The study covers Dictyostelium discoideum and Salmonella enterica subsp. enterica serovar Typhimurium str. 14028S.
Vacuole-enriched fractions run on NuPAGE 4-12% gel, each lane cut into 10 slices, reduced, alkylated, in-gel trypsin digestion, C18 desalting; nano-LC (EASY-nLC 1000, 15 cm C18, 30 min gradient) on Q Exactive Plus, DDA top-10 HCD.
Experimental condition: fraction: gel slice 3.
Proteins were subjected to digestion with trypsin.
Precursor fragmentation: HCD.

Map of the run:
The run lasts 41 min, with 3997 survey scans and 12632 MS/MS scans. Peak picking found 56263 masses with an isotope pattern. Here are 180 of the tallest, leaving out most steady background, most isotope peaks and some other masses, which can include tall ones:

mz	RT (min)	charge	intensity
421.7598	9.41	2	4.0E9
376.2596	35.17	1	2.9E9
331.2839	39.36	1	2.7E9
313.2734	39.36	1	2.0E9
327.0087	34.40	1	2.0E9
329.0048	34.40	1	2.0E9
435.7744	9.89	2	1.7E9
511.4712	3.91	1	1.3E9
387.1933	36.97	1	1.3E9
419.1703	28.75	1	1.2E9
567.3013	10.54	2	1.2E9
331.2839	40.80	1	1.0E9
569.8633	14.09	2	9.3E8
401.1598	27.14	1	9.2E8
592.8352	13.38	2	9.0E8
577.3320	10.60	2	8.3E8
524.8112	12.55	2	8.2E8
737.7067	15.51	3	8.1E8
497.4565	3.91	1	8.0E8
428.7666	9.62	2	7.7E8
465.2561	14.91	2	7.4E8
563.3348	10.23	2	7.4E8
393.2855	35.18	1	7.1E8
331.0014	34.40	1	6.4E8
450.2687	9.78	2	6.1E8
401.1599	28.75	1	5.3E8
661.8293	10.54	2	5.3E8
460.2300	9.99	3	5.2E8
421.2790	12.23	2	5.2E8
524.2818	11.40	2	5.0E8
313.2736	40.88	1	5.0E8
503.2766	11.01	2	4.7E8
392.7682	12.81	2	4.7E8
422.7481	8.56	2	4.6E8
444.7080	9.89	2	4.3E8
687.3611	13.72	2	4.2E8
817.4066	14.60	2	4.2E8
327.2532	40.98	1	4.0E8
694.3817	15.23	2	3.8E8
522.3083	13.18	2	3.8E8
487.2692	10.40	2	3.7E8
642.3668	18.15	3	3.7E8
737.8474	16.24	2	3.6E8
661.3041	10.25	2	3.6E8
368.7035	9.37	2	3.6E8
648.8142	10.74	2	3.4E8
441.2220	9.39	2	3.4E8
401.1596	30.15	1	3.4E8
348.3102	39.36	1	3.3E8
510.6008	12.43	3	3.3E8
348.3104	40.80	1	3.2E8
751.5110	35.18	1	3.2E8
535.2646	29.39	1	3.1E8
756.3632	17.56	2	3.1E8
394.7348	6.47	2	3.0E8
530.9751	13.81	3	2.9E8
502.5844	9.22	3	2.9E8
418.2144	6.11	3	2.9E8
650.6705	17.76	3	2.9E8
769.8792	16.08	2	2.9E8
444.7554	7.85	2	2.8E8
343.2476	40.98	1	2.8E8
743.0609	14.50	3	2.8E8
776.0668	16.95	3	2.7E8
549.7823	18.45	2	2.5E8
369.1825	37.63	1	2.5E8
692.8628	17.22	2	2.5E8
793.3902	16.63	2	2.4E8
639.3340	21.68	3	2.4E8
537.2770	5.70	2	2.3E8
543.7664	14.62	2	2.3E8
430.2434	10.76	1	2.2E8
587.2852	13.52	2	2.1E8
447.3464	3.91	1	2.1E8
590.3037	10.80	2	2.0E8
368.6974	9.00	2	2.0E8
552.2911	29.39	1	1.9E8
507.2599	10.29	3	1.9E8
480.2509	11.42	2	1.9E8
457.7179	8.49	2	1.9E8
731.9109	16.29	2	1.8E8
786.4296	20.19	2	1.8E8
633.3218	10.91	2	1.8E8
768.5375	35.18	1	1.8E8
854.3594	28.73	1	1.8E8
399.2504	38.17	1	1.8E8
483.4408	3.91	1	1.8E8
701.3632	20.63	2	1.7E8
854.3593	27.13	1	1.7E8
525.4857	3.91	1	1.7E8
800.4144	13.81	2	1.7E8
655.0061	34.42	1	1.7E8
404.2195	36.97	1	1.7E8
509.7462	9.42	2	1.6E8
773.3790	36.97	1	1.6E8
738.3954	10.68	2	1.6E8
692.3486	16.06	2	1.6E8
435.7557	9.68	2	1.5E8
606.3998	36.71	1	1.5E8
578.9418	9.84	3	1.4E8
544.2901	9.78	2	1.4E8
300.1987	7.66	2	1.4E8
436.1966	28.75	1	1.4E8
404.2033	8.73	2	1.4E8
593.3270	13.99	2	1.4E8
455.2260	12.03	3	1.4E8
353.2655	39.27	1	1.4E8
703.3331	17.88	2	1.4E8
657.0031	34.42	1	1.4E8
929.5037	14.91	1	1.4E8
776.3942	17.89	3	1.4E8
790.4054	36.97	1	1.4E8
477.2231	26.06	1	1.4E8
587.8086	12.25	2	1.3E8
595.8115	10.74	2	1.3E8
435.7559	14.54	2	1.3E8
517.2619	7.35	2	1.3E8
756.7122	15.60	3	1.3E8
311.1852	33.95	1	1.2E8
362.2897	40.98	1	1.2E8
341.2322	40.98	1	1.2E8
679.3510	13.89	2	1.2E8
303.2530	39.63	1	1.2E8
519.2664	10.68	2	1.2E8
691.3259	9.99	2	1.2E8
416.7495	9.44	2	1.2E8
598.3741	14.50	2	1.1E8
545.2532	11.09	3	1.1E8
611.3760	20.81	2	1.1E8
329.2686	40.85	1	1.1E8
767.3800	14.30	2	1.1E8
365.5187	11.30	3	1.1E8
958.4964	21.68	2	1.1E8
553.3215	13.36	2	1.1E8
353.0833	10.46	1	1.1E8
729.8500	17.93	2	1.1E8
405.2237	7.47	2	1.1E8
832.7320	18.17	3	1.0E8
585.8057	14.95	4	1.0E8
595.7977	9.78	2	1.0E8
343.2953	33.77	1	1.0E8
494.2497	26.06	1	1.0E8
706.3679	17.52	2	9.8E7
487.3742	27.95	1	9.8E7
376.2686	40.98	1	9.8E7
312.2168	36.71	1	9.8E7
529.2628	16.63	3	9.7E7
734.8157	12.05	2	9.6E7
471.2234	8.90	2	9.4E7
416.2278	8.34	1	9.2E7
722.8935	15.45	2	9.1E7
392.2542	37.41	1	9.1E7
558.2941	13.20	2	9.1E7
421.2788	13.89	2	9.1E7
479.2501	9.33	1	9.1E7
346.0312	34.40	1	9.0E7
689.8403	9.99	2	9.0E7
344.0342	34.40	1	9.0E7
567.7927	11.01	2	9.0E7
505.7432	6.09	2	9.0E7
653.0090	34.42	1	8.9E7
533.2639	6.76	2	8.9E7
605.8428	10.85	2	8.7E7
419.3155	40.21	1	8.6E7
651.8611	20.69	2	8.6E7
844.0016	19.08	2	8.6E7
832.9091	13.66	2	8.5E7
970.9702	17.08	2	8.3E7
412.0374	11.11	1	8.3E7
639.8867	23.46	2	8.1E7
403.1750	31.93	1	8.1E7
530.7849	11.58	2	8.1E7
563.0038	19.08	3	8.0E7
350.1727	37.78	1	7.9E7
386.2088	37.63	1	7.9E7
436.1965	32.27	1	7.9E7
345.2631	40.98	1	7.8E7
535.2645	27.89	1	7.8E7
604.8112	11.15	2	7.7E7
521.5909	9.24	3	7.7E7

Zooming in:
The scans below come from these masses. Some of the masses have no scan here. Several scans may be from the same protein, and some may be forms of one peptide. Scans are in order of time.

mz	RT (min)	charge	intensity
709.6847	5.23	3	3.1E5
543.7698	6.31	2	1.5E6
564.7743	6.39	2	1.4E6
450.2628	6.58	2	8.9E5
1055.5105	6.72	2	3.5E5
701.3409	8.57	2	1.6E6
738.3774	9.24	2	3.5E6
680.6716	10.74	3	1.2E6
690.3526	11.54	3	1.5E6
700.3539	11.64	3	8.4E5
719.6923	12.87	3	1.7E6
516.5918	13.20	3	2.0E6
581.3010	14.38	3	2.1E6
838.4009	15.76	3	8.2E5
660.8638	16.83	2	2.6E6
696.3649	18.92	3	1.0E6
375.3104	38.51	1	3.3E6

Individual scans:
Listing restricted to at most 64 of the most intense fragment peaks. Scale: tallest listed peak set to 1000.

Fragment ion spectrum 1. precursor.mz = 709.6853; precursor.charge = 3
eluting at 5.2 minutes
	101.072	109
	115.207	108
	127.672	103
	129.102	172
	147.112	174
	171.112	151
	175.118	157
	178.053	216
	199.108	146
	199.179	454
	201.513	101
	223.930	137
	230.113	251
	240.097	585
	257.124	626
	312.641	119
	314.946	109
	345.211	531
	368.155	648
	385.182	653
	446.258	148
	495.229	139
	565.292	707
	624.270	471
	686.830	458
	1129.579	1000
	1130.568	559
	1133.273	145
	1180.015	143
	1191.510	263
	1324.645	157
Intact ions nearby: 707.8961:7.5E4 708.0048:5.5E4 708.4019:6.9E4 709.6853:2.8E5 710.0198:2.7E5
Assigned peaks: 147.112 y1 +K; 345.211 y3 +PT; 446.258 y4 +T; 1129.579 y10; 565.292 y10++; 257.124 b2 +QQ; 385.182 b3 +Q; 129.102 y1-H2O; 240.097 b2-NH3; 368.155 b3-NH3; 495.229 b4-H2O; 624.270 b5-NH3; 101.072 a1; 171.112 int TP-CO; 199.108 int TP; 230.113 int QT
Possible identities:
1. QQQQQQQTPTQQTQTPTK (prob. 90%)
Source protein: Probable serine/threonine-protein kinase kinX (kinX, Q23915)

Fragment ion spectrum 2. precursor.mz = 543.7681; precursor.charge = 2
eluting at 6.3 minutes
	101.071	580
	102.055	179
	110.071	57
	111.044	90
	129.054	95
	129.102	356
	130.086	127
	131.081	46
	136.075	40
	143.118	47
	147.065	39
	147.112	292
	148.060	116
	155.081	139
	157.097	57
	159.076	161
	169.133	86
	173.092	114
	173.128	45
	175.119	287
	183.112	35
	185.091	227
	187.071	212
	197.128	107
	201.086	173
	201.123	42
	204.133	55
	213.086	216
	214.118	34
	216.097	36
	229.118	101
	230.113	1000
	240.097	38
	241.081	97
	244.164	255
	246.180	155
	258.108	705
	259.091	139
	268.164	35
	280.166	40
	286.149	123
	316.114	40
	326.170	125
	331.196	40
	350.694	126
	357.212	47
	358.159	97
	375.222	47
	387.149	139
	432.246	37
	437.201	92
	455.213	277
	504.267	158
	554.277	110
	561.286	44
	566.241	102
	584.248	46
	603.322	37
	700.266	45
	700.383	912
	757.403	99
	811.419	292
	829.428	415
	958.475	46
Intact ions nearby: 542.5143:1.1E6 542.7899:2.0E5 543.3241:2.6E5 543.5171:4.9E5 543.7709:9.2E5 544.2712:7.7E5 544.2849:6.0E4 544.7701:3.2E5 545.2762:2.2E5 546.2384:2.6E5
Assigned peaks: 147.112 y1 +K; 246.180 y2 +V; 375.222 y3 +E; 504.267 y4 +E; 700.383 y6 +PV; 350.694 y6++; 829.428 y7 +E; 958.475 y8 +E; 258.108 b2 +(cam)-AE; 387.149 b3 +E; 129.102 y1-H2O; 130.086 y1-NH3; 357.212 y3-H2O; 811.419 y7-H2O; 240.097 b2-H2O; 101.071 a1; 230.113 a2; 169.133 int PV-CO; 197.128 int PV; 201.123 int VE-CO; 229.118 int VE; 241.081 int EE-H2O; 259.091 int EE; 326.170 int EPV; 358.159 int VEE; 455.213 int EEPV; 554.277 int PVEEV; 102.055 E immonium
Possible identities:
1. (cam)-AEEPVEEVK (prob. 40%)
2. AE(cam)EPVEEVK (prob. 35%)
The peaks do not settle the modification site.
Source protein: Probable serine/threonine-protein kinase kinX (kinX, Q23915), if the peptide is right

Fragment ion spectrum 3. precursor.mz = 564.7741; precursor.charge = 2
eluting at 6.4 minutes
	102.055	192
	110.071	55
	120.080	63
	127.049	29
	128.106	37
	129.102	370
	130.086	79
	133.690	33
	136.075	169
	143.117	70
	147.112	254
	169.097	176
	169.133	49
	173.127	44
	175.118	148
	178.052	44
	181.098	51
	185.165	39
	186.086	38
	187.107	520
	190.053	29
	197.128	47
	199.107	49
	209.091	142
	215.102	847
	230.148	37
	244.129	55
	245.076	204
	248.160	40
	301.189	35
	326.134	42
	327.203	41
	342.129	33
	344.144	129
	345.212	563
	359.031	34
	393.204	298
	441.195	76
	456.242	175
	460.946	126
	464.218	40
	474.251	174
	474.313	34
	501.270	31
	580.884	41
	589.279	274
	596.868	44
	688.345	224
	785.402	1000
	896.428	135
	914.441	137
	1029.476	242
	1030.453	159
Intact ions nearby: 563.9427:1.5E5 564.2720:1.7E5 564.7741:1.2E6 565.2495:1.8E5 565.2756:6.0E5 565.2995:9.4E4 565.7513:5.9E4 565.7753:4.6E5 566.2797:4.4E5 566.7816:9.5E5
Assigned peaks: 147.112 y1 +K; 248.160 y2 +T; 345.212 y3 +P; 474.251 y4 +E; 589.279 y5 +D; 688.345 y6 +V; 785.402 y7 +P; 393.204 y7++; 914.441 y8 +E; 1029.476 y9 +D; 215.102 b2 +VD; 344.144 b3 +E; 441.195 b4 +P; 129.102 y1-H2O; 130.086 y1-NH3; 230.148 y2-H2O; 327.203 y3-H2O; 456.242 y4-H2O; 896.428 y8-H2O; 326.134 b3-H2O; 187.107 a2; 169.133 int PV-CO; 181.098 int PT-H2O; 197.128 int PV; 199.107 int PT; 245.076 int DE; 342.129 int DEP; 102.055 E immonium
Possible identities:
1. VDEPVDEPTK (prob. 99%)
Source protein: Probable serine/threonine-protein kinase kinX (kinX, Q23915)

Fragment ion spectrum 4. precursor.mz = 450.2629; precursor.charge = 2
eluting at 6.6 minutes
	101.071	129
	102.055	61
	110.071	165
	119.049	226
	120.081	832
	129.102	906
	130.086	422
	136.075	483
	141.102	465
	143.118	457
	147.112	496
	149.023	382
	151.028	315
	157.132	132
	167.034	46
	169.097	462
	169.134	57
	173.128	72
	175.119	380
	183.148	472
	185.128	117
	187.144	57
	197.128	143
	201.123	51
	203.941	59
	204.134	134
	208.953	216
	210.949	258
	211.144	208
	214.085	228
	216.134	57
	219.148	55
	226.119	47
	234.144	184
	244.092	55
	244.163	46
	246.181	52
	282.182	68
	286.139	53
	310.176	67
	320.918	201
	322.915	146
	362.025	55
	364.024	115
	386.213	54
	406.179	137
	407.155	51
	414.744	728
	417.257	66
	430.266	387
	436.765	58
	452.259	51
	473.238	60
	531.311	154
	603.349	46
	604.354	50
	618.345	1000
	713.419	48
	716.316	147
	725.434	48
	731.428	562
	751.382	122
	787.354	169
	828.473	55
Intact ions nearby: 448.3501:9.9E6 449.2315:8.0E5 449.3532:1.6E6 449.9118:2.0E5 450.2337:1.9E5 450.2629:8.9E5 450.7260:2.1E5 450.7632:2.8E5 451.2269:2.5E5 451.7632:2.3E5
Assigned peaks: 147.112 y1 +K; 234.144 y2 +S; 430.266 y4 +PV; 531.311 y5 +T; 618.345 y6 +S; 731.428 y7 +I; 828.473 y8 +P; 414.744 y8++; 169.097 b2 +AP; 282.182 b3 +I; 129.102 y1-H2O; 130.086 y1-NH3; 216.134 y2-H2O; 713.419 y7-H2O; 141.102 a2; 286.139 int STP
Possible identities:
1. APISTPVSK (prob. 99%)
Source protein: U3 snoRNP protein (utp14, Q54WV7)

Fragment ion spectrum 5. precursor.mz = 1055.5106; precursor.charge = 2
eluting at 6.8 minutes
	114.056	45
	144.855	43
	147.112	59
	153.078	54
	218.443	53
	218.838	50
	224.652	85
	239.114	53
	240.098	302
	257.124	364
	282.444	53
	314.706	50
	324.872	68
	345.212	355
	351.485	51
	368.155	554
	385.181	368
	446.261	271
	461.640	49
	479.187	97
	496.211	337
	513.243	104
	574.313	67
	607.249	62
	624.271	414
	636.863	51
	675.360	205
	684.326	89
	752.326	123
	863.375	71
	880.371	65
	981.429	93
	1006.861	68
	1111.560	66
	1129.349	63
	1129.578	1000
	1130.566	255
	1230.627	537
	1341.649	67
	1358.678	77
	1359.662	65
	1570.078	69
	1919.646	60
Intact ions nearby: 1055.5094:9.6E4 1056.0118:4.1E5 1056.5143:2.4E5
Relative to scan 1, the neutral mass is about 17.03 Da lighter. Shared peaks include that scan's y1, y3, y4 and y10. Shifted by that mass: that scan's b2 to 240.098, b3 to 368.155.
Assigned peaks: 147.112 y1 +K; 345.212 y3 +PT; 446.261 y4 +T; 574.313 y5 +Q; 675.360 y6 +T; 1129.578 y10; 1230.627 y11 +T; 1358.678 y12 +Q; 240.098 b2 +(pyro)-QQ; 368.155 b3 +Q; 496.211 b4 +Q; 624.271 b5 +Q; 752.326 b6 +Q; 880.371 b7 +Q; 981.429 b8 +T; 1111.560 y10-H2O; 1341.649 y12-NH3; 479.187 b4-NH3; 607.249 b5-NH3; 863.375 b7-NH3; 257.124 int QQ; 385.181 int QQQ; 684.326 int PTQQTQ
Possible identities:
1. (pyro)-QQQQQQQTPTQQTQTPTK (prob. 99%)
Source protein: Probable serine/threonine-protein kinase kinX (kinX, Q23915)

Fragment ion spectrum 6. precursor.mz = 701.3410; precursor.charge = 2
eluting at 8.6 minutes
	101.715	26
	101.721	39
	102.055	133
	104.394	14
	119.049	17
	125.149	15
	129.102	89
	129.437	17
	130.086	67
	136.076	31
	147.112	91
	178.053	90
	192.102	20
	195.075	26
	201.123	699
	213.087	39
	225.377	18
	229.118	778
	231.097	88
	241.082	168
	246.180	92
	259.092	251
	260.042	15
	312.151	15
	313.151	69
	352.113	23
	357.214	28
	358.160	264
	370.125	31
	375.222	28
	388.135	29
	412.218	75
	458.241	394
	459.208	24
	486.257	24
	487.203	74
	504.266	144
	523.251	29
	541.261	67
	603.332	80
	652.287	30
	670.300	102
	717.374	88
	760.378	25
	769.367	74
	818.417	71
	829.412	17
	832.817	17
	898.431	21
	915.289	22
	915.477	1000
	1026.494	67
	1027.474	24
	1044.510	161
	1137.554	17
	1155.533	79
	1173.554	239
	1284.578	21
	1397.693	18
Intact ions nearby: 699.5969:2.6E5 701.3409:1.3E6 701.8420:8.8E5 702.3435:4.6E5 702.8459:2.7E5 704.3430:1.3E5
Assigned peaks: 147.112 y1 +K; 246.180 y2 +V; 375.222 y3 +E; 504.266 y4 +E; 603.332 y5 +V; 717.374 y6 +N; 818.417 y7 +T; 915.477 y8 +P; 458.241 y8++; 1044.510 y9 +E; 1173.554 y10 +E; 229.118 b2 +VE; 358.160 b3 +E; 487.203 b4 +E; 129.102 y1-H2O; 130.086 y1-NH3; 357.214 y3-H2O; 486.257 y4-H2O; 1026.494 y9-H2O; 1155.533 y10-H2O; 1284.578 y11-H2O; 201.123 a2; 459.208 a4; 231.097 int EE-CO; 241.082 int EE-H2O; 259.092 int EE; 313.151 int PTN; 370.125 int EEE-H2O; 388.135 int EEE; 412.218 int PTNV; 541.261 int PTNVE; 670.300 int PTNVEE; 102.055 E immonium
Possible identities:
1. VEEEPTNVEEVK (prob. 99%)
Source protein: Probable serine/threonine-protein kinase kinX (kinX, Q23915)

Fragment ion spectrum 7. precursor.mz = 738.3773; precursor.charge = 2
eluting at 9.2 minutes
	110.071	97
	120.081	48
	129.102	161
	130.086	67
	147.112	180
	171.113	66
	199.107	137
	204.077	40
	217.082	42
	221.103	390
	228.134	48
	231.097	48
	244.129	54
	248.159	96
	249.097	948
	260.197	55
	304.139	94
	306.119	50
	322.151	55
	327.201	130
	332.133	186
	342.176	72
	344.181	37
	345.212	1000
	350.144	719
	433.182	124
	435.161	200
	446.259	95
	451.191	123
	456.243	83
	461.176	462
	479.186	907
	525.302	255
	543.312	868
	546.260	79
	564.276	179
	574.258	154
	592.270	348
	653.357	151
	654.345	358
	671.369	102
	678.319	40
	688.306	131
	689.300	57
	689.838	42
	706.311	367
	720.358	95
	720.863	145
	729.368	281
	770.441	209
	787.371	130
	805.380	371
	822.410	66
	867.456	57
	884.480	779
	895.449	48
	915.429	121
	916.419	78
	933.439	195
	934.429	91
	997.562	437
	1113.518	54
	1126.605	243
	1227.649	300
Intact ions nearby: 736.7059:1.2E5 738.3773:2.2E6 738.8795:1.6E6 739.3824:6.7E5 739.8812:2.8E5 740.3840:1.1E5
Assigned peaks: 147.112 y1 +K; 248.159 y2 +T; 345.212 y3 +P; 446.259 y4 +T; 543.312 y5 +P; 671.369 y6 +Q; 770.441 y7 +V; 884.480 y8 +N; 997.562 y9 +I; 1126.605 y10 +E; 1227.649 y11 +T; 249.097 b2 +(pyro)-QH; 350.144 b3 +T; 479.186 b4 +E; 592.270 b5 +I; 706.311 b6 +N; 805.380 b7 +V; 933.439 b8 +Q; 129.102 y1-H2O; 130.086 y1-NH3; 327.201 y3-H2O; 525.302 y5-H2O; 653.357 y6-H2O; 654.345 y6-NH3; 867.456 y8-NH3; 332.133 b3-H2O; 461.176 b4-H2O; 574.258 b5-H2O; 688.306 b6-H2O; 787.371 b7-H2O; 915.429 b8-H2O; 916.419 b8-NH3; 1113.518 b10-H2O; 221.103 a2; 322.151 a3; 451.191 a4; 564.276 a5; 678.319 a6; 729.368 p-H2O++; 171.113 int PT-CO; 199.107 int PT; 228.134 int IN; 231.097 int TE; 342.176 int NVQ; 344.181 int TEI; 456.243 int EINV; 110.071 H immonium
Possible identities:
1. (pyro)-QHTEINVQPTPTK (prob. 99%)
Source protein: Probable serine/threonine-protein kinase kinX (kinX, Q23915)

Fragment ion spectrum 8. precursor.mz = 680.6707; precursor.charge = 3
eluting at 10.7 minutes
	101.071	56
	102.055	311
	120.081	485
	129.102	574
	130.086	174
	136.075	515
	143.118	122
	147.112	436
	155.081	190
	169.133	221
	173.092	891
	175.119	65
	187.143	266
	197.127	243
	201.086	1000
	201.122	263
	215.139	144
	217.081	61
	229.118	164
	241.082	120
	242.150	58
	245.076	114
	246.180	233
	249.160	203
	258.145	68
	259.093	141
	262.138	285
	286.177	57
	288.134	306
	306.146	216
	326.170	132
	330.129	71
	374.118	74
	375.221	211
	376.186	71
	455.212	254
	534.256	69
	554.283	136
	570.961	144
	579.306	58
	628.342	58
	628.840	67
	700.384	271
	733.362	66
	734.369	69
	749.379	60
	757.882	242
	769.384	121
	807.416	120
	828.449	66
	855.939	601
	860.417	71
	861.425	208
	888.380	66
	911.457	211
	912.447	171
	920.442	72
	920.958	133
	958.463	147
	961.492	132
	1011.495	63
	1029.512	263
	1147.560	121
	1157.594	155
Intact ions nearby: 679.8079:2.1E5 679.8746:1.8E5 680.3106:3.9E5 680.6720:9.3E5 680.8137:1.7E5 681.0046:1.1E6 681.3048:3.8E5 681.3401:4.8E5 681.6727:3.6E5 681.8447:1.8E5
Assigned peaks: 147.112 y1 +K; 246.180 y2 +V; 375.221 y3 +E; 700.384 y6 +PVE; 958.463 y8 +EE; 1029.512 y9 +A; 1157.594 y10 +K; 579.306 y10++; 628.840 y11++ +V; 757.882 y13++ +EE; 807.416 y14++ +V; 855.939 y15++ +P; 570.961 y15+++; 201.086 b2 +AE; 330.129 b3 +E; 1011.495 b9; 129.102 y1-H2O; 130.086 y1-NH3; 749.379 y13-NH3++; 911.457 y16-H2O++; 173.092 a2; 169.133 int PV-CO; 197.127 int PV; 201.122 int VE-CO; 229.118 int VE; 241.082 int EE-H2O; 259.093 int EE; 326.170 int EPV; 455.212 int EEPV; 554.283 int PVEEV; 102.055 E immonium
Possible identities:
1. AEEPVEEVKAEEPVEEVK (prob. 99%)
Source protein: Probable serine/threonine-protein kinase kinX (kinX, Q23915)

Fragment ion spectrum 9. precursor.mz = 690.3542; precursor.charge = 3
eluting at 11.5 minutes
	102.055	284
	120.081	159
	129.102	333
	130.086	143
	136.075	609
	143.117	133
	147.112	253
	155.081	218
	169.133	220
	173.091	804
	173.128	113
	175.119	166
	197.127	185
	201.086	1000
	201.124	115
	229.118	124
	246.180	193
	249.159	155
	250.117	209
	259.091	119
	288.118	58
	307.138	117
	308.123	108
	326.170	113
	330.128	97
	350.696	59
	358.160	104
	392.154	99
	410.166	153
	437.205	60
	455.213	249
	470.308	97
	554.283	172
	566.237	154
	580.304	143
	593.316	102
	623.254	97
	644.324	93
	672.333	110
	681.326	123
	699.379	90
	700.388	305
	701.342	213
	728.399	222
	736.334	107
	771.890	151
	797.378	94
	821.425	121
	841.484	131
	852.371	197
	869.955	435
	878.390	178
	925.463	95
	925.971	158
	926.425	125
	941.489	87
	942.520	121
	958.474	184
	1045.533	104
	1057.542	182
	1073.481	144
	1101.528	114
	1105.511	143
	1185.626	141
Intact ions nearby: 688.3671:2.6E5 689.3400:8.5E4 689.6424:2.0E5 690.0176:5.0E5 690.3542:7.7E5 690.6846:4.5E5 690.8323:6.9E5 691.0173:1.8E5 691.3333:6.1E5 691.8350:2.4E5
Assigned peaks: 147.112 y1 +K; 246.180 y2 +V; 700.388 y6; 350.696 y6++; 958.474 y8 +EE; 1057.542 y9 +V; 1185.626 y10 +K; 593.316 y10++; 771.890 y13++ +EEV; 821.425 y14++ +V; 869.955 y15++ +P; 580.304 y15+++; 201.086 b2 +AE; 330.128 b3 +E; 129.102 y1-H2O; 130.086 y1-NH3; 925.463 y16-H2O++; 925.971 y16-NH3++; 173.091 a2; 326.170 int EPV; 358.160 int VEE; 455.213 int EEPV; 554.283 int PVEEV; 102.055 E immonium
Possible identities:
1. AEEPVEEVKVEEPVEEVK picked at isotope +1 (prob. 90%)
Source protein: Probable serine/threonine-protein kinase kinX (kinX, Q23915)

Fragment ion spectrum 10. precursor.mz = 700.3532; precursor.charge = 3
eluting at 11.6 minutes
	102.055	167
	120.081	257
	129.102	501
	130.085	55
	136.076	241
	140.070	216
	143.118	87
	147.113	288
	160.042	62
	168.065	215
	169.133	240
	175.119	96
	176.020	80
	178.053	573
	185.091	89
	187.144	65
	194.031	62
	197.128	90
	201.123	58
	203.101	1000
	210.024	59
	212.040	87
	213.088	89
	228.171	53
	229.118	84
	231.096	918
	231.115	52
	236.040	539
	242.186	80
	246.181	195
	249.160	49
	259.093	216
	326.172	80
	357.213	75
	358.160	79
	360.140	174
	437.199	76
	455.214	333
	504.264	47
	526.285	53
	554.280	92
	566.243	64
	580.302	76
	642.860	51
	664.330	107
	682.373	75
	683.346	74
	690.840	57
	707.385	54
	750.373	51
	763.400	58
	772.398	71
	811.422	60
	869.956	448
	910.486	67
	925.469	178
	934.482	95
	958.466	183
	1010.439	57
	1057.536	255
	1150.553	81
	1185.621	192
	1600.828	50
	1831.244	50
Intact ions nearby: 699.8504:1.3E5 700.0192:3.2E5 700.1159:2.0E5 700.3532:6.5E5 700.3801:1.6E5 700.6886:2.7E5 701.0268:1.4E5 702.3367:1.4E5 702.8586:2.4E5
Assigned peaks: 147.113 y1 +K; 246.181 y2 +V; 504.264 y4 +EE; 958.466 y8; 1057.536 y9 +V; 1185.621 y10 +K; 642.860 y11++ +V; 707.385 y12++ +E; 869.956 y15++ +PVE; 934.482 y16++ +E; 231.096 b2 +TE; 360.140 b3 +E; 129.102 y1-H2O; 130.085 y1-NH3; 228.171 y2-H2O; 357.213 y3-H2O; 682.373 y6-H2O; 811.422 y7-H2O; 925.469 y16-H2O++; 213.088 b2-H2O; 690.840 b12-H2O++; 203.101 a2; 169.133 int PV-CO; 197.128 int PV; 201.123 int VE-CO; 229.118 int VE; 259.093 int EE; 326.172 int EPV; 358.160 int VEE; 455.214 int EEPV; 554.280 int PVEEV; 102.055 E immonium
Possible identities:
1. TEEPVEEVKVEEPVEEVK picked at isotope +1 (prob. 99%)
Source protein: Probable serine/threonine-protein kinase kinX (kinX, Q23915)

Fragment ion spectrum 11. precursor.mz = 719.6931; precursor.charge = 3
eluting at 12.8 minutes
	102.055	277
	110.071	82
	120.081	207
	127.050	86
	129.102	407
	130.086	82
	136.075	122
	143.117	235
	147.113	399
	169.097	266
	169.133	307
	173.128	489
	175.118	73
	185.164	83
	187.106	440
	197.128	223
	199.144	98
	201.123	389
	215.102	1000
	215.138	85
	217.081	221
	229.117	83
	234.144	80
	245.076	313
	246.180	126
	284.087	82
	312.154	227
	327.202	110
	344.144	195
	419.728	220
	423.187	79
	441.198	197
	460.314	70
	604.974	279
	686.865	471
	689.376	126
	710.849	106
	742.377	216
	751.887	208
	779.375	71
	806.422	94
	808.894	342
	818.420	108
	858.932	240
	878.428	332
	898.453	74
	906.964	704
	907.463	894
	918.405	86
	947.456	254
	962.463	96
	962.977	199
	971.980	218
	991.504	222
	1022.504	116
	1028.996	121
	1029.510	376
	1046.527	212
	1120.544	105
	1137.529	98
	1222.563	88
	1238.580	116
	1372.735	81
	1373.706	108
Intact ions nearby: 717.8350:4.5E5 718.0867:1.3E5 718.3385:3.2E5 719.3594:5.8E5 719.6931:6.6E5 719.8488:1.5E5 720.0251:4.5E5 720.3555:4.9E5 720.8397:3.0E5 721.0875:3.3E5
Assigned peaks: 147.113 y1 +K; 246.180 y2 +V; 689.376 y6; 818.420 y7 +E; 947.456 y8 +E; 1046.527 y9 +V; 1372.735 y12 +PTK; 686.865 y12++; 808.894 y14++ +DE; 906.964 y16++ +PV; 604.974 y16+++; 1028.996 y18++ +DE; 215.102 b2 +VD; 344.144 b3 +E; 441.198 b4 +P; 129.102 y1-H2O; 130.086 y1-NH3; 1029.510 y9-NH3; 742.377 y13-H2O++; 898.453 y16-NH3++; 962.463 y17-H2O++; 962.977 y17-NH3++; 423.187 b4-H2O; 187.106 a2; 169.133 int PV-CO; 197.128 int PV; 201.123 int VE-CO; 217.081 int ES; 229.117 int VE; 245.076 int DE; 312.154 int PVD; 327.202 int PTK; 102.055 E immonium; 907.463 y16++ 13C
Possible identities:
1. VDEPVDEPTKVEESVEQVK picked at isotope +1 (prob. 99%)
Source protein: Probable serine/threonine-protein kinase kinX (kinX, Q23915)

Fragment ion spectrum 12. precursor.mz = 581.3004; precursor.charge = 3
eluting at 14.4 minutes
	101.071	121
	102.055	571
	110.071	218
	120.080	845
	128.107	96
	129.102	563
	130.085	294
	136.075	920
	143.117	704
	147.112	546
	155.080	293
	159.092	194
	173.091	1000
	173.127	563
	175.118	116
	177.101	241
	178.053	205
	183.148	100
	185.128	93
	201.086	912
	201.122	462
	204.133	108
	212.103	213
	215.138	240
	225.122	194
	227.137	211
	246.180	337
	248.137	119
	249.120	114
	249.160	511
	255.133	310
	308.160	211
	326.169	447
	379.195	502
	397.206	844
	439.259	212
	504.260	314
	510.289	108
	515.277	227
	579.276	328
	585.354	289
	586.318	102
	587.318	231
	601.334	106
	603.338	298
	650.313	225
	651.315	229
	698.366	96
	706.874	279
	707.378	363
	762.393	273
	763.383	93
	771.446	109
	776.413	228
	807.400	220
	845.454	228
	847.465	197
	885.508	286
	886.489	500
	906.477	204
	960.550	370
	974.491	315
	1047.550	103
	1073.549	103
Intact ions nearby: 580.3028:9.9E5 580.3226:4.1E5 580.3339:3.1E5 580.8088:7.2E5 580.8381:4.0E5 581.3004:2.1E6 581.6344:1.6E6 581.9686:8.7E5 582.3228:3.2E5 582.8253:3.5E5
Assigned peaks: 147.112 y1 +K; 246.180 y2 +V; 504.260 y4 +EE; 603.338 y5 +V; 845.454 y7 +EL; 974.491 y8 +E; 1073.549 y9 +V; 601.334 y10++ +K; 706.874 y12++ +PN; 201.086 b2 +AE; 129.102 y1-H2O; 130.085 y1-NH3; 698.366 y12-NH3++; 762.393 y13-H2O++; 651.315 b6-H2O; 173.091 a2; 102.055 E immonium; 707.378 y12++ 13C
Possible identities:
1. AEEPNKVEELVEEVK (prob. 98%)
Source protein: Probable serine/threonine-protein kinase kinX (kinX, Q23915)

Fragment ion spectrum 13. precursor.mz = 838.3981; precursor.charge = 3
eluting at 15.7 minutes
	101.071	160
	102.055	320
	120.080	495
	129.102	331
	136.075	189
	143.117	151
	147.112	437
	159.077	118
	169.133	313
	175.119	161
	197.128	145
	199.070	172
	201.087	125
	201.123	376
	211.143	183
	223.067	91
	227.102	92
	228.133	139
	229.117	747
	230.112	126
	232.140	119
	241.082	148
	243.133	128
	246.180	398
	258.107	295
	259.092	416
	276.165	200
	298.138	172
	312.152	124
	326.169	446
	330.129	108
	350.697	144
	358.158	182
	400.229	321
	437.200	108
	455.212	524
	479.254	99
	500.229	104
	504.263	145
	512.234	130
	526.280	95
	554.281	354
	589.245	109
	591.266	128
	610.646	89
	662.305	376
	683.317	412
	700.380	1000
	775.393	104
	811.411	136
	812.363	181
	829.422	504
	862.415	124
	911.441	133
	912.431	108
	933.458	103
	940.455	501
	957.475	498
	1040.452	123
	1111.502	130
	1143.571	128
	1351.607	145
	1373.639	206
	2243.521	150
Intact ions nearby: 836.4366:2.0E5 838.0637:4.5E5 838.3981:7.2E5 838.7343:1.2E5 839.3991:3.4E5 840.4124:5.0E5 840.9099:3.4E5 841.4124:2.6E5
Assigned peaks: 147.112 y1 +K; 246.180 y2 +V; 504.263 y4 +EE; 700.380 y6 +PV; 350.697 y6++; 829.422 y7 +E; 957.475 y8 +Q; 479.254 y8++; 1143.571 y10 +SV; 229.117 b2 +VE; 358.158 b3 +E; 455.212 b4 +P; 554.281 b5 +V; 683.317 b6 +E; 812.363 b7 +E; 911.441 b8 +V; 1111.502 b10 +EA; 129.102 y1-H2O; 811.411 y7-H2O; 940.455 y8-NH3; 437.200 b4-H2O; 1351.607 b12-H2O; 201.123 a2; 169.133 int PV-CO; 197.128 int PV; 201.087 int EA; 227.102 int EP; 228.133 int VQ; 230.112 int QE-CO; 241.082 int EE-H2O; 258.107 int QE; 259.092 int EE; 326.169 int EPV; 330.129 int EAE; 101.071 Q immonium; 102.055 E immonium
Possible identities:
1. VEEPVEEVEAEESVQEPVEEVK picked at isotope +1 (prob. 99%)
Source protein: Probable serine/threonine-protein kinase kinX (kinX, Q23915)

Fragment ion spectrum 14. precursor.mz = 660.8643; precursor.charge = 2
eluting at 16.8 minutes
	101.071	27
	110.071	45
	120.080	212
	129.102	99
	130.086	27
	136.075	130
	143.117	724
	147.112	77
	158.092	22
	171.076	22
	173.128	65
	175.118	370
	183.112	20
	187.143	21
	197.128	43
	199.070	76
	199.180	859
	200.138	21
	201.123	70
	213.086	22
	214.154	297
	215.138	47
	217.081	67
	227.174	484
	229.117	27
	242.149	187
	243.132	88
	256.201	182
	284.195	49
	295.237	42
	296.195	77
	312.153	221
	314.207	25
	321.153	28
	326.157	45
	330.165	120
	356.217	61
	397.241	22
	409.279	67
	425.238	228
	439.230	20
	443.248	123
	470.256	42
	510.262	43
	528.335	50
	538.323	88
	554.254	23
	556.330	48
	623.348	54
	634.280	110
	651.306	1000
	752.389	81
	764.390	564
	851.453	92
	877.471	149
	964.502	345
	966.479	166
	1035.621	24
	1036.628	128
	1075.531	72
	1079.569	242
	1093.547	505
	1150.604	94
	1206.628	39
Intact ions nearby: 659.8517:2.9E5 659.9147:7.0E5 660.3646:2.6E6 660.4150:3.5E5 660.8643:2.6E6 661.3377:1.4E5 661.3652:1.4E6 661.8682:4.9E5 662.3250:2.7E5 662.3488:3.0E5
Assigned peaks: 175.118 y1 +R; 554.254 y4 +YTD; 651.306 y5 +P; 326.157 y5++; 764.390 y6 +I; 877.471 y7 +I; 964.502 y8 +S; 1093.547 y9 +E; 1206.628 y10 +L; 227.174 b2 +LL; 356.217 b3 +E; 443.248 b4 +S; 556.330 b5 +I; 158.092 y1-NH3; 634.280 y5-NH3; 1075.531 y9-H2O; 425.238 b4-H2O; 538.323 b5-H2O; 199.180 a2; 528.335 a5; 173.128 int SI-CO; 183.112 int SI-H2O; 199.070 int ES-H2O; 201.123 int SI; 215.138 int LE-CO; 217.081 int ES; 243.132 int LE; 296.195 int SII-H2O; 312.153 int LES-H2O; 314.207 int SII; 330.165 int LES; 136.075 Y immonium
Possible identities:
1. LLESIIPYTDR picked at isotope +1 (prob. 99%)
Source protein: WD40 repeat-containing protein (utp13, Q7KWS8)

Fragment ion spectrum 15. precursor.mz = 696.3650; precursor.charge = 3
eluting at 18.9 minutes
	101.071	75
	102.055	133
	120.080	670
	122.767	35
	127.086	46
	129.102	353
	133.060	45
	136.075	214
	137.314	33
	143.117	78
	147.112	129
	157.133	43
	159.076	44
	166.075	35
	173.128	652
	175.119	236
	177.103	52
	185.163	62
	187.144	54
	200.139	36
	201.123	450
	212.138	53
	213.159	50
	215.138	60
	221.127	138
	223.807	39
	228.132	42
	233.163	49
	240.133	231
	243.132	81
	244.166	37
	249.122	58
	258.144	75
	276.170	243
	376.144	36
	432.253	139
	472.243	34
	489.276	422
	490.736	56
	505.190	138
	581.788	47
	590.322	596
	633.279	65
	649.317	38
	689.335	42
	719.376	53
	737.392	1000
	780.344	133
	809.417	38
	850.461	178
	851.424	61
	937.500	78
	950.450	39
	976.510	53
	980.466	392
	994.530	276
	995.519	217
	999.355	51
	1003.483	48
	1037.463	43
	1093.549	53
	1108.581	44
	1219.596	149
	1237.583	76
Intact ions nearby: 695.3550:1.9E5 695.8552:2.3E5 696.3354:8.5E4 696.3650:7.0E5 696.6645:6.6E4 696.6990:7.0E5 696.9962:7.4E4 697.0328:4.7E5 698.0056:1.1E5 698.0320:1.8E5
Assigned peaks: 175.119 y1 +R; 432.253 y4 +GSL; 489.276 y5 +G; 590.322 y6 +T; 737.392 y7 +F; 850.461 y8 +L; 937.500 y9 +S; 994.530 y10 +G; 201.123 b2 +TV; 851.424 b7; 980.466 b8 +E; 490.736 b8++; 1093.549 b9 +I; 1237.583 b11 +GS; 472.243 y5-NH3; 719.376 y7-H2O; 976.510 y10-H2O; 1219.596 b11-H2O; 173.128 a2; 159.076 int TG; 215.138 int EI-CO; 221.127 int FT-CO; 240.133 int IGS-H2O; 243.132 int EI; 249.122 int FT; 258.144 int IGS; 276.170 int FK; 505.190 int PDYE; 102.055 E immonium; 120.080 F immonium; 136.075 Y immonium
Possible identities:
1. TVFKPDYEIGSLFTGGSLR (prob. 99%)
Source protein: WD40 repeat-containing protein (utp13, Q7KWS8)

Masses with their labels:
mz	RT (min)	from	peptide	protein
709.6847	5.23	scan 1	QQQQQQQTPTQQTQTPTK	kinX
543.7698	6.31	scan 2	(cam)-AEEPVEEVK (only a guess)	kinX, if the peptide is right
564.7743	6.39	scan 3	VDEPVDEPTK	kinX
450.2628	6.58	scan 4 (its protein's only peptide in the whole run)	APISTPVSK	utp14 (rests on one peptide)
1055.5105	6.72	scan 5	(pyro)-QQQQQQQTPTQQTQTPTK	kinX
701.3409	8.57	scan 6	VEEEPTNVEEVK	kinX
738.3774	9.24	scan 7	(pyro)-QHTEINVQPTPTK	kinX
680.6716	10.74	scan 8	AEEPVEEVKAEEPVEEVK	kinX
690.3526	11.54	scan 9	AEEPVEEVKVEEPVEEVK picked at isotope +1	kinX
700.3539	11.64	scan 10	TEEPVEEVKVEEPVEEVK picked at isotope +1	kinX
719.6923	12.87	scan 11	VDEPVDEPTKVEESVEQVK picked at isotope +1	kinX
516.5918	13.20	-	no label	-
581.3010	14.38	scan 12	AEEPNKVEELVEEVK	kinX
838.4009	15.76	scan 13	VEEPVEEVEAEESVQEPVEEVK picked at isotope +1	kinX
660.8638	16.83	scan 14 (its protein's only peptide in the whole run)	LLESIIPYTDR picked at isotope +1	utp13 (rests on one peptide)
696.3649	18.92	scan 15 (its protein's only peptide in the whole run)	TVFKPDYEIGSLFTGGSLR	utp13 (rests on one peptide)
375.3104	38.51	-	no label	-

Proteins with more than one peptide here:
- Scans 1, 3, 5, 6, 7, 8, 9, 10, 11, 12 and 13: 10 peptides of Probable serine/threonine-protein kinase kinX (kinX, Q23915). These scans cover residues 699-820 and 1033-1063 of its 1094 residues. Scan 2 may belong here too.
- Scans 14 and 15: 2 peptides of WD40 repeat-containing protein (utp13, Q7KWS8). These scans cover residues 36-54 and 808-818 of its 902 residues.